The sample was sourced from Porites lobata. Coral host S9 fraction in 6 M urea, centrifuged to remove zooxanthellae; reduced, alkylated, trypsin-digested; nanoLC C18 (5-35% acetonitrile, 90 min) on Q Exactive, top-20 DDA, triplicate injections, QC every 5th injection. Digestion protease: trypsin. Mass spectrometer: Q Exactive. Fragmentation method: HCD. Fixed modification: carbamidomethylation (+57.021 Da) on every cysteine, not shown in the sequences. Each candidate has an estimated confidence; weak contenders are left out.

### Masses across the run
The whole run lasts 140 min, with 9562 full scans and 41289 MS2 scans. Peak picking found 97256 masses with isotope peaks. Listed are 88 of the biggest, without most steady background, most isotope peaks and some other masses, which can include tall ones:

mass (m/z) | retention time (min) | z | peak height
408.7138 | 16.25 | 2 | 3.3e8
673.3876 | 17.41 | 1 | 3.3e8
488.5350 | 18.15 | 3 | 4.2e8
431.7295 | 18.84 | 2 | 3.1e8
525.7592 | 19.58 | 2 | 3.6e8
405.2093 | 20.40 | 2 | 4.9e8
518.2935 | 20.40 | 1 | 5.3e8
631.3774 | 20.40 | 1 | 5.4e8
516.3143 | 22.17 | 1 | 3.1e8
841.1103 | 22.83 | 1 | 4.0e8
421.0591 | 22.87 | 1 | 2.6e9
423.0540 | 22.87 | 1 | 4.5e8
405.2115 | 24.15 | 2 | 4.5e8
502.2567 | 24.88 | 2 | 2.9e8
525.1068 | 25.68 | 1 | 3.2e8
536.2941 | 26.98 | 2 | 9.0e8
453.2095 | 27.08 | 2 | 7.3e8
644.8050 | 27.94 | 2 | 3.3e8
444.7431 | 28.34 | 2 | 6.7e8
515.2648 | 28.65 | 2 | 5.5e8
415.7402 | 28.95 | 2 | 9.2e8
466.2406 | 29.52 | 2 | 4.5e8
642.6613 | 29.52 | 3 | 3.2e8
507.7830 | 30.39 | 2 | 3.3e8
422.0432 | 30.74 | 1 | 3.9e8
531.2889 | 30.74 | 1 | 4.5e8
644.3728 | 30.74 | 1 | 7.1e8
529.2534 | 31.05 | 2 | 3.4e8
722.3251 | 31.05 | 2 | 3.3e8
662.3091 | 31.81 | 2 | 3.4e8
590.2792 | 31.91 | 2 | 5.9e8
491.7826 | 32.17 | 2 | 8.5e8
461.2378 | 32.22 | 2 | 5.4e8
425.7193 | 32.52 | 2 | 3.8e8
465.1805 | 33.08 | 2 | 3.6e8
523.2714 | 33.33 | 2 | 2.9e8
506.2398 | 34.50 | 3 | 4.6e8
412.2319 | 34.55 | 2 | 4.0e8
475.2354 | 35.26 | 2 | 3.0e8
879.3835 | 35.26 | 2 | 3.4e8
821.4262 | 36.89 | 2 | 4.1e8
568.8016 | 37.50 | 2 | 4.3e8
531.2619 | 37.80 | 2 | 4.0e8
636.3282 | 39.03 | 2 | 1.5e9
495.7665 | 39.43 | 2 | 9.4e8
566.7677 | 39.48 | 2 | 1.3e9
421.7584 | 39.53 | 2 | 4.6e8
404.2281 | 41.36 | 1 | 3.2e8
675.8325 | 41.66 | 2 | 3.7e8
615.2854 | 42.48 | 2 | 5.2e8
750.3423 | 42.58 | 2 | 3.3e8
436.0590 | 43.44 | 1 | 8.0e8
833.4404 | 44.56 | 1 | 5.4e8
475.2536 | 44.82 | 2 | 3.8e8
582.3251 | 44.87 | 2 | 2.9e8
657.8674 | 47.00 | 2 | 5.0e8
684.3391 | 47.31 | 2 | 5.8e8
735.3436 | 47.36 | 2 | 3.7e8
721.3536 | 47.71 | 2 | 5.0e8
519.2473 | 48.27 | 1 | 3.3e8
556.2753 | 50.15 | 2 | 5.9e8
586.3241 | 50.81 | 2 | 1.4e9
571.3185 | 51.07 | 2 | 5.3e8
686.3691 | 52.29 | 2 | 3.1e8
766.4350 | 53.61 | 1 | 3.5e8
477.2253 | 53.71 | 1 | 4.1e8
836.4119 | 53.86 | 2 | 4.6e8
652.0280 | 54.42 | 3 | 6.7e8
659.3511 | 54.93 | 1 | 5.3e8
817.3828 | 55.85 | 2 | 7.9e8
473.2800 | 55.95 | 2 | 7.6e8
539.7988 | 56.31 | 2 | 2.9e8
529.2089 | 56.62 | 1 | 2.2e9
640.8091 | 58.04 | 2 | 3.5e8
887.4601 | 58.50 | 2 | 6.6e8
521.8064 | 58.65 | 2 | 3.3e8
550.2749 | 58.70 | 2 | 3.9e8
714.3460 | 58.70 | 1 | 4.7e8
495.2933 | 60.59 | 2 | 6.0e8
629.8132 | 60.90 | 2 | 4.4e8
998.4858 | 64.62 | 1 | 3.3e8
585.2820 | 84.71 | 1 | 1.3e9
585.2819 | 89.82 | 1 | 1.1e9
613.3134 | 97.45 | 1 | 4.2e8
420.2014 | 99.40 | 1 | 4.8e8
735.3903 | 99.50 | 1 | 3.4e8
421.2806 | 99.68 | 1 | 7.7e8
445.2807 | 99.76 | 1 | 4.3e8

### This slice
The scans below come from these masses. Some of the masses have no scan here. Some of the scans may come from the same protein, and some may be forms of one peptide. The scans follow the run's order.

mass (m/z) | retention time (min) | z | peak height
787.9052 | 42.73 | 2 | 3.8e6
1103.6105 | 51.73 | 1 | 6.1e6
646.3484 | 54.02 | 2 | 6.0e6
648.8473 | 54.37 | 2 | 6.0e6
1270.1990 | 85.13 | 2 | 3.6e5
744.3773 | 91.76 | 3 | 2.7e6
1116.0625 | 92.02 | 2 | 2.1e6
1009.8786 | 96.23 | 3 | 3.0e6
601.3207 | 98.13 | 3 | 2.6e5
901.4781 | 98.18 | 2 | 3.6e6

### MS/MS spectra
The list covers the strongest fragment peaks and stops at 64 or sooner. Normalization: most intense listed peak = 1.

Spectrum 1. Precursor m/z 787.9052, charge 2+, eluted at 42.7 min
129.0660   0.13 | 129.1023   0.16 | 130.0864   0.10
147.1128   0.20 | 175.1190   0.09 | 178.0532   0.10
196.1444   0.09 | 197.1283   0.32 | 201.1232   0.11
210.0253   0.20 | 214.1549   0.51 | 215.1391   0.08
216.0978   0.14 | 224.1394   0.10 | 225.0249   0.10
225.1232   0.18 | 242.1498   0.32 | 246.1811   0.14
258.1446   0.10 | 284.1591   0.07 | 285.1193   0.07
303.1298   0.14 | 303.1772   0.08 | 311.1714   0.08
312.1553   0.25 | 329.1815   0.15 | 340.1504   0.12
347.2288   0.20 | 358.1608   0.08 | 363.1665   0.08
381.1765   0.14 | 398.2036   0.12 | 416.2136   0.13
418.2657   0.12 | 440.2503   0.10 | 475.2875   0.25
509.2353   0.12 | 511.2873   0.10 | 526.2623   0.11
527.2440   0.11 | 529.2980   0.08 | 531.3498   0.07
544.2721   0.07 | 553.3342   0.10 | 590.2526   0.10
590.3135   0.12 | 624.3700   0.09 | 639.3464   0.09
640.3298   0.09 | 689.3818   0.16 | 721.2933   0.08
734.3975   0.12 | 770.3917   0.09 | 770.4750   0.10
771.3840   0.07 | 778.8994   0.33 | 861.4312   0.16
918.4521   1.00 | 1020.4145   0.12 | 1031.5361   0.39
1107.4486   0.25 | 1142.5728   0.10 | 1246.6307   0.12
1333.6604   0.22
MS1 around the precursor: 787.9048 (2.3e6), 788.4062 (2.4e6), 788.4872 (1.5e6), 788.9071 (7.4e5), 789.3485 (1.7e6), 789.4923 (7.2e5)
Match: QLSSQIGGDVDTQVK
Chance of being right: 0.99
Ions assigned: 129.10 (y1-H2O), 130.09 (y1-NH3), 147.11 (y1), 201.12 (int. LS), 214.15 (a2), 216.10 (int. SQ), 224.14 (b2-H2O), 225.12 (b2-NH3), 242.15 (b2), 246.18 (y2), 285.12 (int. SSQ-H2O), 303.13 (int. SSQ), 311.17 (b3-H2O), 312.16 (b3-NH3), 329.18 (b3), 398.20 (b4-H2O), 416.21 (b4), 475.29 (y4), 526.26 (b5-H2O), 527.24 (b5-NH3), 544.27 (b5), 590.31 (y5), 639.35 (b6-H2O), 640.33 (b6-NH3), 689.38 (y6), 778.90 (parent-H2O 2+), 861.43 (y8), 918.45 (y9), 1031.54 (y10), 1142.57 (y11-NH3), 1246.63 (y12), 1333.66 (y13)

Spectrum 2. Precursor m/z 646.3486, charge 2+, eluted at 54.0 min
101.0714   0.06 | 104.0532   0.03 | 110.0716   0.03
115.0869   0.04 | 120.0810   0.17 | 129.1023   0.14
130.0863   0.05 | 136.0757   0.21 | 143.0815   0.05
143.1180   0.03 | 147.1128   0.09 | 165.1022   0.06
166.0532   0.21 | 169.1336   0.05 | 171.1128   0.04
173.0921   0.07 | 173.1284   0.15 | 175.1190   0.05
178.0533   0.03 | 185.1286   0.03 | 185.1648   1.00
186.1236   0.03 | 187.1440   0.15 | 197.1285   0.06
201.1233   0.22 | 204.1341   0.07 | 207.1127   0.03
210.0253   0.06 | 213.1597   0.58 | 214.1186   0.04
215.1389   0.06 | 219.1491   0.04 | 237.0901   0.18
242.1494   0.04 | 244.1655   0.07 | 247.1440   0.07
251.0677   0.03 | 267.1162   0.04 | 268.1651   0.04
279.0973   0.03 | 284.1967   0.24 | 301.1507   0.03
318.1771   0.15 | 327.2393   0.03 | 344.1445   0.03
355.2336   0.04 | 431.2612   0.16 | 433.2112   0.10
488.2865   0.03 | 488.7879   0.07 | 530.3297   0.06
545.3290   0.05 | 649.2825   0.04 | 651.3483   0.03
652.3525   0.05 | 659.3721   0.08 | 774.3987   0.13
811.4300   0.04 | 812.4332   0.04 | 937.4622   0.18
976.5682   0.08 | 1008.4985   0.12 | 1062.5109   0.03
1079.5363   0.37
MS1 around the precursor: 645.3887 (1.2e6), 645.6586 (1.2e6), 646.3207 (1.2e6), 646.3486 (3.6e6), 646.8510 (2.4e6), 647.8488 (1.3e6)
Match: LVAAYDEVLNGK
Chance of being right: 0.99
Ions assigned: 115.09 (int. AA-CO), 129.10 (y1-H2O), 130.09 (y1-NH3), 136.08 (immonium Y), 143.08 (int. AA), 143.12 (int. VA-CO), 147.11 (y1), 171.11 (int. VA), 185.16 (a2), 186.12 (y2-H2O), 204.13 (y2), 213.16 (b2), 242.15 (int. VAA), 279.10 (int. YD), 284.20 (b3), 301.15 (y3-NH3), 318.18 (y3), 327.24 (a4), 344.14 (int. DEV), 355.23 (b4), 431.26 (y4), 530.33 (y5), 659.37 (y6), 774.40 (y7), 937.46 (y8), 1008.50 (y9), 1062.51 (y10-NH3), 1079.54 (y10)

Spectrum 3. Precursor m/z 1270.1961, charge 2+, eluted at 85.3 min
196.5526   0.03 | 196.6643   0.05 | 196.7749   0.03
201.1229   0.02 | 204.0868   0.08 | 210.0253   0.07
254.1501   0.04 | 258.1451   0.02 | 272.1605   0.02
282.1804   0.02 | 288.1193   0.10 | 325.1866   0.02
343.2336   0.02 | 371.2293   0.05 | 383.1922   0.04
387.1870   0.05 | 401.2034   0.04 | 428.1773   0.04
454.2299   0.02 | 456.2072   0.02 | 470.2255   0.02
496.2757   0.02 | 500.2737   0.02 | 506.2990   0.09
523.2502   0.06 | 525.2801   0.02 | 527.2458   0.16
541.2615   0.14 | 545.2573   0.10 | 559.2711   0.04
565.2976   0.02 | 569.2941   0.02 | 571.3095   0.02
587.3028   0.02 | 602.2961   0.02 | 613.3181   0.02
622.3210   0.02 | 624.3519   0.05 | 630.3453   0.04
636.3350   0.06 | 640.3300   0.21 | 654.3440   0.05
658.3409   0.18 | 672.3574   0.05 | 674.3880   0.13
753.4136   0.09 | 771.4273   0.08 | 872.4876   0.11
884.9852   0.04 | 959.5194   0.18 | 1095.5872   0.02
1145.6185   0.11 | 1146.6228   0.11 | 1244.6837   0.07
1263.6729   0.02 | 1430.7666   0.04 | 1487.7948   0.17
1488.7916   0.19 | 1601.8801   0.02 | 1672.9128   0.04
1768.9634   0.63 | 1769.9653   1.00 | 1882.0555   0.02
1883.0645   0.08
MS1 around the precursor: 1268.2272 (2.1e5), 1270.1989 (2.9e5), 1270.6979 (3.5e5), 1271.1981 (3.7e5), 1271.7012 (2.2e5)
Match: LSAVSEAIPALGWVSVSPTPAPYVK
Chance of being right: 0.98
Ions assigned: 201.12 (b2), 254.15 (b3-H2O), 258.15 (int. SAV), 272.16 (b3), 282.18 (int. AIP), 288.12 (int. SEA), 343.23 (a4), 371.23 (b4), 383.19 (int. SPTP), 387.19 (int. AVSE), 401.20 (int. SEAI), 506.30 (y4), 525.28 (int. PALGW), 569.29 (b6-H2O), 587.30 (b6), 624.35 (int. PALGWV), 630.35 (a7), 640.33 (b7-H2O), 658.34 (b7), 674.39 (y6), 753.41 (b8-H2O), 771.43 (b8), 872.49 (y8), 884.99 (y17 2+), 959.52 (y9), 1145.62 (y11), 1146.62 (y11 M+1), 1244.68 (y12), 1430.77 (y13), 1487.79 (y14), 1488.79 (y14 M+1), 1768.96 (y17), 1769.97 (y17 M+1), 1882.06 (y18)

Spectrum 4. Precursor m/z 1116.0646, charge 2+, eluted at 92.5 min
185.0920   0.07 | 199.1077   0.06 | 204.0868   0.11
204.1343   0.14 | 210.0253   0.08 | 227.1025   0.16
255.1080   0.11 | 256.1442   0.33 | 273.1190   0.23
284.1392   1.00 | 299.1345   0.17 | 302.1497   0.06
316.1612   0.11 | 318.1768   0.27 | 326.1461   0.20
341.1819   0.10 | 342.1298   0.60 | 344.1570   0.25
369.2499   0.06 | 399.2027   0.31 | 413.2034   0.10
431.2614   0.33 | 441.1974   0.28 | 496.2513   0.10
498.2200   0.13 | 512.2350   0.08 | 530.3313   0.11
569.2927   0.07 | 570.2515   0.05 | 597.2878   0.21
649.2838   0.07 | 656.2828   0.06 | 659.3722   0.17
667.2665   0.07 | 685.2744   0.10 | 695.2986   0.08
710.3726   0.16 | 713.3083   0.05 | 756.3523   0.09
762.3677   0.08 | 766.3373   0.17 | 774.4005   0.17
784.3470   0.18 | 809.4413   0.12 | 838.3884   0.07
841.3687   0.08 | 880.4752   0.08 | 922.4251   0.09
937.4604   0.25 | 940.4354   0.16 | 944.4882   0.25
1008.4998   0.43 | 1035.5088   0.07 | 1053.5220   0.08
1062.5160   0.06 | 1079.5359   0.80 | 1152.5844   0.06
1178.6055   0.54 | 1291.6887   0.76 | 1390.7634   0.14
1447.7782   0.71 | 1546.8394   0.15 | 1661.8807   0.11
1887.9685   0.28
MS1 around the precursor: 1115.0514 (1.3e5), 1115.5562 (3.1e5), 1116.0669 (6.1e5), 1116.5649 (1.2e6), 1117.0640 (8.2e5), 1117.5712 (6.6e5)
Against scan 2, the neutral mass is about 939.43 Da heavier. Recurring here: that scan's y3, y4, y5, y6, y7, y8, y9 and y10. Moved by the same mass: scan 2's b2 to 1152.58 (b13 here).
Match: ASGGAPEDVGVLVAAYDEVLNGK
Chance of being right: 0.99
Ions assigned: 199.11 (int. PE-CO), 204.13 (y2), 227.10 (int. PE), 255.11 (b4-H2O), 273.12 (b4), 316.16 (a5), 318.18 (y3), 326.15 (b5-H2O), 342.13 (int. PED), 344.16 (b5), 369.25 (int. VGVL), 431.26 (y4), 441.20 (int. PEDV), 498.22 (int. PEDVG), 530.33 (y5), 570.25 (b7), 597.29 (int. PEDVGV), 659.37 (y6), 667.27 (b8-H2O), 685.27 (b8), 756.35 (a9), 766.34 (b9-H2O), 774.40 (y7), 784.35 (b9), 841.37 (b10), 922.43 (b11-H2O), 937.46 (y8), 940.44 (b11), 944.49 (y18 2+), 1008.50 (y9), 1035.51 (b12-H2O), 1053.52 (b12), 1062.52 (y10-NH3), 1079.54 (y10), 1152.58 (b13), 1178.61 (y11), 1291.69 (y12), 1390.76 (y13), 1447.78 (y14), 1546.84 (y15), 1661.88 (y16), 1887.97 (y18)

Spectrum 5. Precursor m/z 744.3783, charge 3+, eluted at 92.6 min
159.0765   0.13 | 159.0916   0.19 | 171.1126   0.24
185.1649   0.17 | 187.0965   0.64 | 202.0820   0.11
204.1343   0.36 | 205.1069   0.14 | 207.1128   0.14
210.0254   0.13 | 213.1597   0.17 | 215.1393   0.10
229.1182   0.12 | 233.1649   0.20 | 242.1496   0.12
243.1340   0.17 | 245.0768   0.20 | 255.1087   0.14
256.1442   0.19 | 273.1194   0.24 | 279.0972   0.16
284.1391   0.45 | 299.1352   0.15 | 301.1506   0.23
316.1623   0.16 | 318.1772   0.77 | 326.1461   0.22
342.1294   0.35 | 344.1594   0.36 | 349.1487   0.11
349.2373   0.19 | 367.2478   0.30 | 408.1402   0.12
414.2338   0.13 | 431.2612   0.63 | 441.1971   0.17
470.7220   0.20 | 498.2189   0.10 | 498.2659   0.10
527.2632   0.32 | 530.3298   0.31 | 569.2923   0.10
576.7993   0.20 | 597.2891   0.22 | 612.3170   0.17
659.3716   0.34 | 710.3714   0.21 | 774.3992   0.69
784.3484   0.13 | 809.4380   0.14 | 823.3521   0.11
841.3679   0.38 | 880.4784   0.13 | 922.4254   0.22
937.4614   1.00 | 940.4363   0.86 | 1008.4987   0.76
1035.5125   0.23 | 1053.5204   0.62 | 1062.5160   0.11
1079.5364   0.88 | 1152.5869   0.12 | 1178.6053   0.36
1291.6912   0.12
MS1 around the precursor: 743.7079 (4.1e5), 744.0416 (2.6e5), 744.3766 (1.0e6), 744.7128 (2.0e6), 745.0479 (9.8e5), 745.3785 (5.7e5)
Same neutral mass as scan 4, in a different charge state and at about the same time. Shared peaks include that scan's y5, y6, y7, y8, y9, y10, y11 and y12.
Match: ASGGAPEDVGVLVAAYDEVLNGK
Chance of being right: 0.99
Ions assigned: 159.08 (b2), 171.11 (int. VA), 185.16 (int. VL-CO), 202.08 (int. SGG), 204.13 (y2), 213.16 (int. VL), 229.12 (int. EV), 242.15 (int. VAA), 245.08 (int. ED), 255.11 (b4-H2O), 273.12 (b4), 279.10 (int. YD), 301.15 (y3-NH3), 316.16 (a5), 318.18 (y3), 326.15 (b5-H2O), 342.13 (int. PED), 344.16 (b5), 408.14 (int. YDE), 414.23 (y4-NH3), 431.26 (y4), 441.20 (int. PEDV), 498.22 (int. PEDVG), 530.33 (y5), 597.29 (int. PEDVGV), 659.37 (y6), 774.40 (y7), 784.35 (b9), 823.35 (b10-H2O), 841.37 (b10), 922.43 (b11-H2O), 937.46 (y8), 940.44 (b11), 1008.50 (y9), 1035.51 (b12-H2O), 1053.52 (b12), 1062.52 (y10-NH3), 1079.54 (y10), 1152.59 (b13), 1178.61 (y11), 1291.69 (y12)

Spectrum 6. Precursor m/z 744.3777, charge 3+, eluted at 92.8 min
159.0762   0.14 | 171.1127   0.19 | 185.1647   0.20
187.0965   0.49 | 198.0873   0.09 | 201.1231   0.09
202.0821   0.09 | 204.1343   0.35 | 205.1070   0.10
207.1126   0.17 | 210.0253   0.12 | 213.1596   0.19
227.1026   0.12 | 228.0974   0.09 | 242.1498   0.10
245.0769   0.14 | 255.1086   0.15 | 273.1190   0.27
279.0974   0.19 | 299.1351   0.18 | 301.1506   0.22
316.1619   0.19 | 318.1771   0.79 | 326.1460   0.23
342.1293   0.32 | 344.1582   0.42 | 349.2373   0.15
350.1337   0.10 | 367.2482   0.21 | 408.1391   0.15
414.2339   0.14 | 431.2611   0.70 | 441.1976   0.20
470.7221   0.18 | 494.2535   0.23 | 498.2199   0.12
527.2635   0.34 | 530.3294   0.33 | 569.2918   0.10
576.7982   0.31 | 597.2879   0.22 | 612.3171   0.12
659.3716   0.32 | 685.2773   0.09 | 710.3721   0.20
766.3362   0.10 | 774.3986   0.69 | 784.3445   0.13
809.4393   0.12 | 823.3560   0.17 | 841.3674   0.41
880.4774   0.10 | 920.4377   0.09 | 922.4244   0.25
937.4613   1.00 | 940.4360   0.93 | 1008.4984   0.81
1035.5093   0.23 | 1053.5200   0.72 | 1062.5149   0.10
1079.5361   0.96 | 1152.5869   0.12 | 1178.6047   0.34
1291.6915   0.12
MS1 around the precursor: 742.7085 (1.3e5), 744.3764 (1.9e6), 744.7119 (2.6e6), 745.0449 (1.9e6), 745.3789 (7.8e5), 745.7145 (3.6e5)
Same precursor as scan 5 and at about the same time. The peaks in common include scan 5's y5, y6, y7, y8, y9, y10, y11 and y12.
Match: ASGGAPEDVGVLVAAYDEVLNGK
Chance of being right: 0.99
Ions assigned: 159.08 (b2), 171.11 (int. VA), 185.16 (int. VL-CO), 198.09 (b3-H2O), 202.08 (int. SGG), 204.13 (y2), 213.16 (int. VL), 227.10 (int. PE), 242.15 (int. VAA), 245.08 (int. ED), 255.11 (b4-H2O), 273.12 (b4), 279.10 (int. YD), 301.15 (y3-NH3), 316.16 (a5), 318.18 (y3), 326.15 (b5-H2O), 342.13 (int. PED), 344.16 (b5), 350.13 (int. AYD), 408.14 (int. YDE), 414.23 (y4-NH3), 431.26 (y4), 441.20 (int. PEDV), 498.22 (int. PEDVG), 530.33 (y5), 597.29 (int. PEDVGV), 659.37 (y6), 685.28 (b8), 766.34 (b9-H2O), 774.40 (y7), 784.34 (b9), 823.36 (b10-H2O), 841.37 (b10), 920.44 (y8-NH3), 922.42 (b11-H2O), 937.46 (y8), 940.44 (b11), 1008.50 (y9), 1035.51 (b12-H2O), 1053.52 (b12), 1062.51 (y10-NH3), 1079.54 (y10), 1152.59 (b13), 1178.60 (y11), 1291.69 (y12)

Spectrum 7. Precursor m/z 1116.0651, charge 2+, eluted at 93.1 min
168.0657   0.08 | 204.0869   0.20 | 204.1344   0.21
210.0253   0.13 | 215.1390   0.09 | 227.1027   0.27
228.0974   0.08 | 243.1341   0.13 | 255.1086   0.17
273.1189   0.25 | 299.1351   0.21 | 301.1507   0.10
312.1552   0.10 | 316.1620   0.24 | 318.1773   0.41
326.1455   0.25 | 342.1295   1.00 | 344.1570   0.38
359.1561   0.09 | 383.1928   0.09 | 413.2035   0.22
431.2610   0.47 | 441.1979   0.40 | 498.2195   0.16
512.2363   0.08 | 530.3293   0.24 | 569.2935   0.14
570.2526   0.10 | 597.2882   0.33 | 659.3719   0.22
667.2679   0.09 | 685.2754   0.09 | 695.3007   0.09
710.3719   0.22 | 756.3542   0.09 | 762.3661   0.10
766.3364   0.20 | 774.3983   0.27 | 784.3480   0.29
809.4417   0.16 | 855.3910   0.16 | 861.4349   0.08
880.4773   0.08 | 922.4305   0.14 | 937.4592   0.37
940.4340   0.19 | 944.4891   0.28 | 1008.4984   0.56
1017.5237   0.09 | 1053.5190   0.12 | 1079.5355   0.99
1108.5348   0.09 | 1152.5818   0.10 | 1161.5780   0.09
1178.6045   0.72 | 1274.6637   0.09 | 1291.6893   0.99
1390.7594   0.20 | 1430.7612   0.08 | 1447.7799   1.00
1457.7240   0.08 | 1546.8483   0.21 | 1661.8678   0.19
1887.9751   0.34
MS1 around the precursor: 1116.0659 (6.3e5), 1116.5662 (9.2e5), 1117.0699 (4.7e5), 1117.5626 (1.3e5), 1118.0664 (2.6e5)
The same precursor as scan 4. The peaks in common include that scan's y11, y12, y13, y14, y15, y16, y18 and y18 2+.
Match: ASGGAPEDVGVLVAAYDEVLNGK
Chance of being right: 0.99
Ions assigned: 204.13 (y2), 227.10 (int. PE), 255.11 (b4-H2O), 273.12 (b4), 301.15 (y3-NH3), 316.16 (a5), 318.18 (y3), 326.15 (b5-H2O), 342.13 (int. PED), 344.16 (b5), 431.26 (y4), 441.20 (int. PEDV), 498.22 (int. PEDVG), 530.33 (y5), 570.25 (b7), 597.29 (int. PEDVGV), 659.37 (y6), 667.27 (b8-H2O), 685.28 (b8), 756.35 (a9), 766.34 (b9-H2O), 774.40 (y7), 784.35 (b9), 922.43 (b11-H2O), 937.46 (y8), 940.43 (b11), 944.49 (y18 2+), 1008.50 (y9), 1053.52 (b12), 1079.54 (y10), 1152.58 (b13), 1161.58 (y11-NH3), 1178.60 (y11), 1274.66 (y12-NH3), 1291.69 (y12), 1390.76 (y13), 1430.76 (y14-NH3), 1447.78 (y14), 1457.72 (b16), 1546.85 (y15), 1661.87 (y16), 1887.98 (y18)

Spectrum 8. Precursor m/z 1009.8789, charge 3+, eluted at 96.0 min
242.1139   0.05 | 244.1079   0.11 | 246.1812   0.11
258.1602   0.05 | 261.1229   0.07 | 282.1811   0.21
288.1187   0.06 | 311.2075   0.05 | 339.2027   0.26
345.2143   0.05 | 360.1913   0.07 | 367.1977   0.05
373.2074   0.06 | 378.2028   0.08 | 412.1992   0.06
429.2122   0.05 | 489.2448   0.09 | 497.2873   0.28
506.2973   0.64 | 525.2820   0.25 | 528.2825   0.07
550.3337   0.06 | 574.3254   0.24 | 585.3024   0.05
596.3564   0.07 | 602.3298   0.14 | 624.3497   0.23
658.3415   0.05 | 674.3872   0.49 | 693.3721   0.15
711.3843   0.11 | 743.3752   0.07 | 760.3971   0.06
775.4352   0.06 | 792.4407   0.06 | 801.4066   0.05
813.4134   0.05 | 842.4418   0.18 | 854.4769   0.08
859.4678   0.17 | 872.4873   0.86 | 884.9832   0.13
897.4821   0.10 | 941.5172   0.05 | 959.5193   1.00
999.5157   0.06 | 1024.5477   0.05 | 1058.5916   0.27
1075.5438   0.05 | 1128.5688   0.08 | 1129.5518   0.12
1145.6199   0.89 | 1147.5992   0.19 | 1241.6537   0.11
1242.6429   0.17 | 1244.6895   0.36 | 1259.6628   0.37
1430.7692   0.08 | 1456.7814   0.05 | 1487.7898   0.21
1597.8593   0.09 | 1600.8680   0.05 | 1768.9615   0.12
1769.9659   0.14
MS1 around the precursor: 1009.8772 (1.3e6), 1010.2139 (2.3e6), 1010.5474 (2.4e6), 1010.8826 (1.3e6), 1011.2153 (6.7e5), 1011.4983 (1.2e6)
Compared with scan 3, this peptide measures about 488.24 Da heavier. The peaks in common include that scan's y8, y9, y11, y12, y13, y14, y17 and y17 2+. Shifted by that mass: scan 3's b3 to 760.40 (b7 here), b4 to 859.47 (b8 here), b6 to 1075.54 (b10 here), b8 to 1259.66 (b12 here).
Match: LFNNLSAVSEAIPALGWVSVSPTPAPYVK
Chance of being right: 0.99
Ions assigned: 244.11 (int. GW), 246.18 (y2), 261.12 (int. PY), 282.18 (int. AIP), 288.12 (int. SEA), 339.20 (int. PALG), 360.19 (int. PYV), 367.20 (int. PTPA), 373.21 (int. VSVS), 429.21 (int. NNLS), 489.24 (b4), 506.30 (y4), 525.28 (int. PALGW), 528.28 (int. PAPYV), 585.30 (b5-NH3), 602.33 (b5), 624.35 (int. PALGWV), 674.39 (y6), 743.38 (b7-NH3), 760.40 (b7), 775.44 (y7), 842.44 (b8-NH3), 854.48 (y8-H2O), 859.47 (b8), 872.49 (y8), 884.98 (y17 2+), 959.52 (y9), 1058.59 (y10), 1075.54 (b10), 1128.57 (b11-H2O), 1129.55 (b11-NH3), 1145.62 (y11), 1241.65 (b12-H2O), 1242.64 (b12-NH3), 1244.69 (y12), 1259.66 (b12), 1430.77 (y13), 1487.79 (y14), 1597.86 (b16), 1600.87 (y15), 1768.96 (y17), 1769.97 (y17 M+1)

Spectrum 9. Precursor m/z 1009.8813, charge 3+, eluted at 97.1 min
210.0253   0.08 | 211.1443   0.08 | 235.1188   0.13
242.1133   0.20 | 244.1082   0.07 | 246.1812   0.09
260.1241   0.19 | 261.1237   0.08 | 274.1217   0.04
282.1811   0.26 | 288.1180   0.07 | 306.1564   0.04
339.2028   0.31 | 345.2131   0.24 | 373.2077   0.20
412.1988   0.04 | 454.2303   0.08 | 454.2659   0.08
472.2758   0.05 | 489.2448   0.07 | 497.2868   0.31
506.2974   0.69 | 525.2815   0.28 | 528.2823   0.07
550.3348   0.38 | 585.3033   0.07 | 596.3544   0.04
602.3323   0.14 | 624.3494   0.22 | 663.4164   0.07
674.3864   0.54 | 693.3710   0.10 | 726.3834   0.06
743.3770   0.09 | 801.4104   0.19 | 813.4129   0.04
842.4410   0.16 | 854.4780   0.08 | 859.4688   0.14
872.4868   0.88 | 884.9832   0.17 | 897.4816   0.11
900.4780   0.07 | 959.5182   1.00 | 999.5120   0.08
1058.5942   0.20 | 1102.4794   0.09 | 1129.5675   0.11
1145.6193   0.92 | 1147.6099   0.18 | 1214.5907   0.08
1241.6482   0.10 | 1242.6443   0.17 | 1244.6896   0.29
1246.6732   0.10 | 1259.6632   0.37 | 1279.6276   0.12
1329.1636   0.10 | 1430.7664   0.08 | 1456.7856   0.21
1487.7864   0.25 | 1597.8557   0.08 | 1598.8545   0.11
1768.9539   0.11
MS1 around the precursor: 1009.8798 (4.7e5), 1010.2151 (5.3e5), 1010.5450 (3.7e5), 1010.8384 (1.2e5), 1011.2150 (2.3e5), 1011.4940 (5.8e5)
Same precursor as scan 8. Recurring here: that scan's y9, y10, y11, y12, y13, y14, y17 and y17 2+.
Match: LFNNLSAVSEAIPALGWVSVSPTPAPYVK
Chance of being right: 0.99
Ions assigned: 211.14 (int. IP), 244.11 (int. GW), 246.18 (y2), 261.12 (int. PY), 282.18 (int. AIP), 288.12 (int. SEA), 339.20 (int. PALG), 373.21 (int. VSVS), 489.24 (b4), 506.30 (y4), 525.28 (int. PALGW), 528.28 (int. PAPYV), 585.30 (b5-NH3), 602.33 (b5), 624.35 (int. PALGWV), 674.39 (y6), 743.38 (b7-NH3), 842.44 (b8-NH3), 854.48 (y8-H2O), 859.47 (b8), 872.49 (y8), 884.98 (y17 2+), 959.52 (y9), 1058.59 (y10), 1145.62 (y11), 1241.65 (b12-H2O), 1242.64 (b12-NH3), 1244.69 (y12), 1259.66 (b12), 1430.77 (y13), 1487.79 (y14), 1597.86 (b16), 1598.85 (b16 M+1), 1768.95 (y17)

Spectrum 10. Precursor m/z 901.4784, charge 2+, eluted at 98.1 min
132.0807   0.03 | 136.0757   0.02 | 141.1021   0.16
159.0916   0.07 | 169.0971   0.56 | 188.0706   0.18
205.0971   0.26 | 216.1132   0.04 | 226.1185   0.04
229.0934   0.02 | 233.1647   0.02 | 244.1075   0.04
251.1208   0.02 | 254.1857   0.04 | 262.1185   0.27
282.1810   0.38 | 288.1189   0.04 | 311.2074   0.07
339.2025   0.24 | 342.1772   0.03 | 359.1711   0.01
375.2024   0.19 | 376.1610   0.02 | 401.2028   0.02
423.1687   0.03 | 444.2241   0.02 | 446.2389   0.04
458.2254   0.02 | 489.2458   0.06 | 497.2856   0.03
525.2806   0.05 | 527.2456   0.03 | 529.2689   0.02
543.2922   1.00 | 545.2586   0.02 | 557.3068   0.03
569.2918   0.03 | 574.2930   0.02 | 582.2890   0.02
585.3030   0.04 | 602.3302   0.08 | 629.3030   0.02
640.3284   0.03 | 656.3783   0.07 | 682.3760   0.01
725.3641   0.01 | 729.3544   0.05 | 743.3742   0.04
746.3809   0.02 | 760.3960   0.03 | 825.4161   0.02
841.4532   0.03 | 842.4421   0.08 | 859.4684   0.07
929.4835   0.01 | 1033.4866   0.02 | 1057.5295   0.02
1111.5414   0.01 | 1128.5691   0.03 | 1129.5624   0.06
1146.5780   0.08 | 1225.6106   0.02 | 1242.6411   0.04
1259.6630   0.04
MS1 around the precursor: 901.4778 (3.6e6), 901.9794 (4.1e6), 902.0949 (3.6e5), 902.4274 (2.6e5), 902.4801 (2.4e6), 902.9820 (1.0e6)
Relative to scan 8, the neutral mass is about 1225.67 Da lighter. Recurring here: scan 8's b4, b5, b7, b8 and b12. Shifted by that mass: that scan's y13 to 205.10 (y1 here), y14 to 262.12 (y2 here), y17 to 543.29 (y5 here).
Match: LFNNLSAVSEAIPALGW
Chance of being right: 0.99
Ions assigned: 141.10 (int. PA-CO), 159.09 (immonium W), 169.10 (int. PA), 205.10 (y1), 229.09 (int. NN), 233.16 (a2), 244.11 (y2-H2O), 262.12 (y2), 282.18 (int. AIP), 288.12 (int. SEA), 339.20 (int. PALG), 342.18 (int. NNL), 375.20 (b3), 376.16 (int. FNN), 401.20 (int. SEAI), 446.24 (y4), 489.25 (b4), 543.29 (y5), 585.30 (b5-NH3), 602.33 (b5), 656.38 (y6), 743.37 (b7-NH3), 760.40 (b7), 841.45 (b8-H2O), 842.44 (b8-NH3), 859.47 (b8), 1057.53 (b10-H2O), 1128.57 (b11-H2O), 1129.56 (b11-NH3), 1146.58 (b11), 1242.64 (b12-NH3), 1259.66 (b12)

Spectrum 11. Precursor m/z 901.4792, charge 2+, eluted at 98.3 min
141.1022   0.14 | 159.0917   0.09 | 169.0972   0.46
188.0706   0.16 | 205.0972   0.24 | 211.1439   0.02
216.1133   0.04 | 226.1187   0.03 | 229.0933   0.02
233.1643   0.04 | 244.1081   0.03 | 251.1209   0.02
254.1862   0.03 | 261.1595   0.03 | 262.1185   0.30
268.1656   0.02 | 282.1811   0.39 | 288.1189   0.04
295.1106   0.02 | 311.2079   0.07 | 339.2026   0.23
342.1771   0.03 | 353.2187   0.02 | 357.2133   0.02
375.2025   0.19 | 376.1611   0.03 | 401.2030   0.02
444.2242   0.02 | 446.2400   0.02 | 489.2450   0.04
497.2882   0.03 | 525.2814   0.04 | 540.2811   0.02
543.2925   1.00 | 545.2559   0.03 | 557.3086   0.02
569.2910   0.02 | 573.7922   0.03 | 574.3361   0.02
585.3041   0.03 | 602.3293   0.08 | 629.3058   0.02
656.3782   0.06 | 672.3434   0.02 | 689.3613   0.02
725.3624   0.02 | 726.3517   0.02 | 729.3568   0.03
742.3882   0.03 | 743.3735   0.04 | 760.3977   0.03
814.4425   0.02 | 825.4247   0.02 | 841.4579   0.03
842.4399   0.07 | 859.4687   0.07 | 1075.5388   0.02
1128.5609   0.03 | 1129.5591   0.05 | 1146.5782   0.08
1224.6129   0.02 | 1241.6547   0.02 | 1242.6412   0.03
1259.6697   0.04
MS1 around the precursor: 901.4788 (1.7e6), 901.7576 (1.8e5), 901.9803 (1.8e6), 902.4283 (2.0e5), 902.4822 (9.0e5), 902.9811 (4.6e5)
Same precursor as scan 10 and at about the same time. The peaks in common include scan 10's b8, b11, b12, y1, y2, y4, y5 and y6.
Match: LFNNLSAVSEAIPALGW
Chance of being right: 0.99
Ions assigned: 141.10 (int. PA-CO), 159.09 (immonium W), 169.10 (int. PA), 205.10 (y1), 211.14 (int. IP), 229.09 (int. NN), 233.16 (a2), 244.11 (y2-H2O), 261.16 (b2), 262.12 (y2), 282.18 (int. AIP), 288.12 (int. SEA), 339.20 (int. PALG), 342.18 (int. NNL), 353.22 (int. AIPA), 375.20 (b3), 376.16 (int. FNN), 401.20 (int. SEAI), 446.24 (y4), 489.25 (b4), 543.29 (y5), 574.34 (a5), 585.30 (b5-NH3), 602.33 (b5), 656.38 (y6), 689.36 (b6), 742.39 (b7-H2O), 743.37 (b7-NH3), 760.40 (b7), 841.46 (b8-H2O), 842.44 (b8-NH3), 859.47 (b8), 1075.54 (b10), 1128.56 (b11-H2O), 1129.56 (b11-NH3), 1146.58 (b11), 1241.65 (b12-H2O), 1242.64 (b12-NH3), 1259.67 (b12)

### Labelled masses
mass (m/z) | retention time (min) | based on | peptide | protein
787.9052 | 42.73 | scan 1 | QLSSQIGGDVDTQVK | Adenylyl cyclase-associated protein (A0ABN8NUV2)
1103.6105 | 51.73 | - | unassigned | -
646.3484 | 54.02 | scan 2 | LVAAYDEVLNGK | Adenylyl cyclase-associated protein (A0ABN8NUV2)
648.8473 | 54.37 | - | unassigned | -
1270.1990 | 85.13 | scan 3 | LSAVSEAIPALGWVSVSPTPAPYVK | Adenylyl cyclase-associated protein (A0ABN8NUV2)
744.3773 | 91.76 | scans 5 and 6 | ASGGAPEDVGVLVAAYDEVLNGK | Adenylyl cyclase-associated protein (A0ABN8NUV2)
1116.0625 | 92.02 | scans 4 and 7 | ASGGAPEDVGVLVAAYDEVLNGK | Adenylyl cyclase-associated protein (A0ABN8NUV2)
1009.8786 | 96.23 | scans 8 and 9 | LFNNLSAVSEAIPALGWVSVSPTPAPYVK | Adenylyl cyclase-associated protein (A0ABN8NUV2)
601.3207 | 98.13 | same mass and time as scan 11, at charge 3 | LFNNLSAVSEAIPALGW | Adenylyl cyclase-associated protein (A0ABN8NUV2)
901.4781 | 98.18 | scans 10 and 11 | LFNNLSAVSEAIPALGW | Adenylyl cyclase-associated protein (A0ABN8NUV2)

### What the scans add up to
- Scans 1, 2, 3, 4, 5, 6, 7, 8, 9, 10 and 11: 6 peptides of Adenylyl cyclase-associated protein (PLOB_00029836, A0ABN8NUV2). These scans cover residues 26-48, 54-68 and 121-149 of its 464 residues.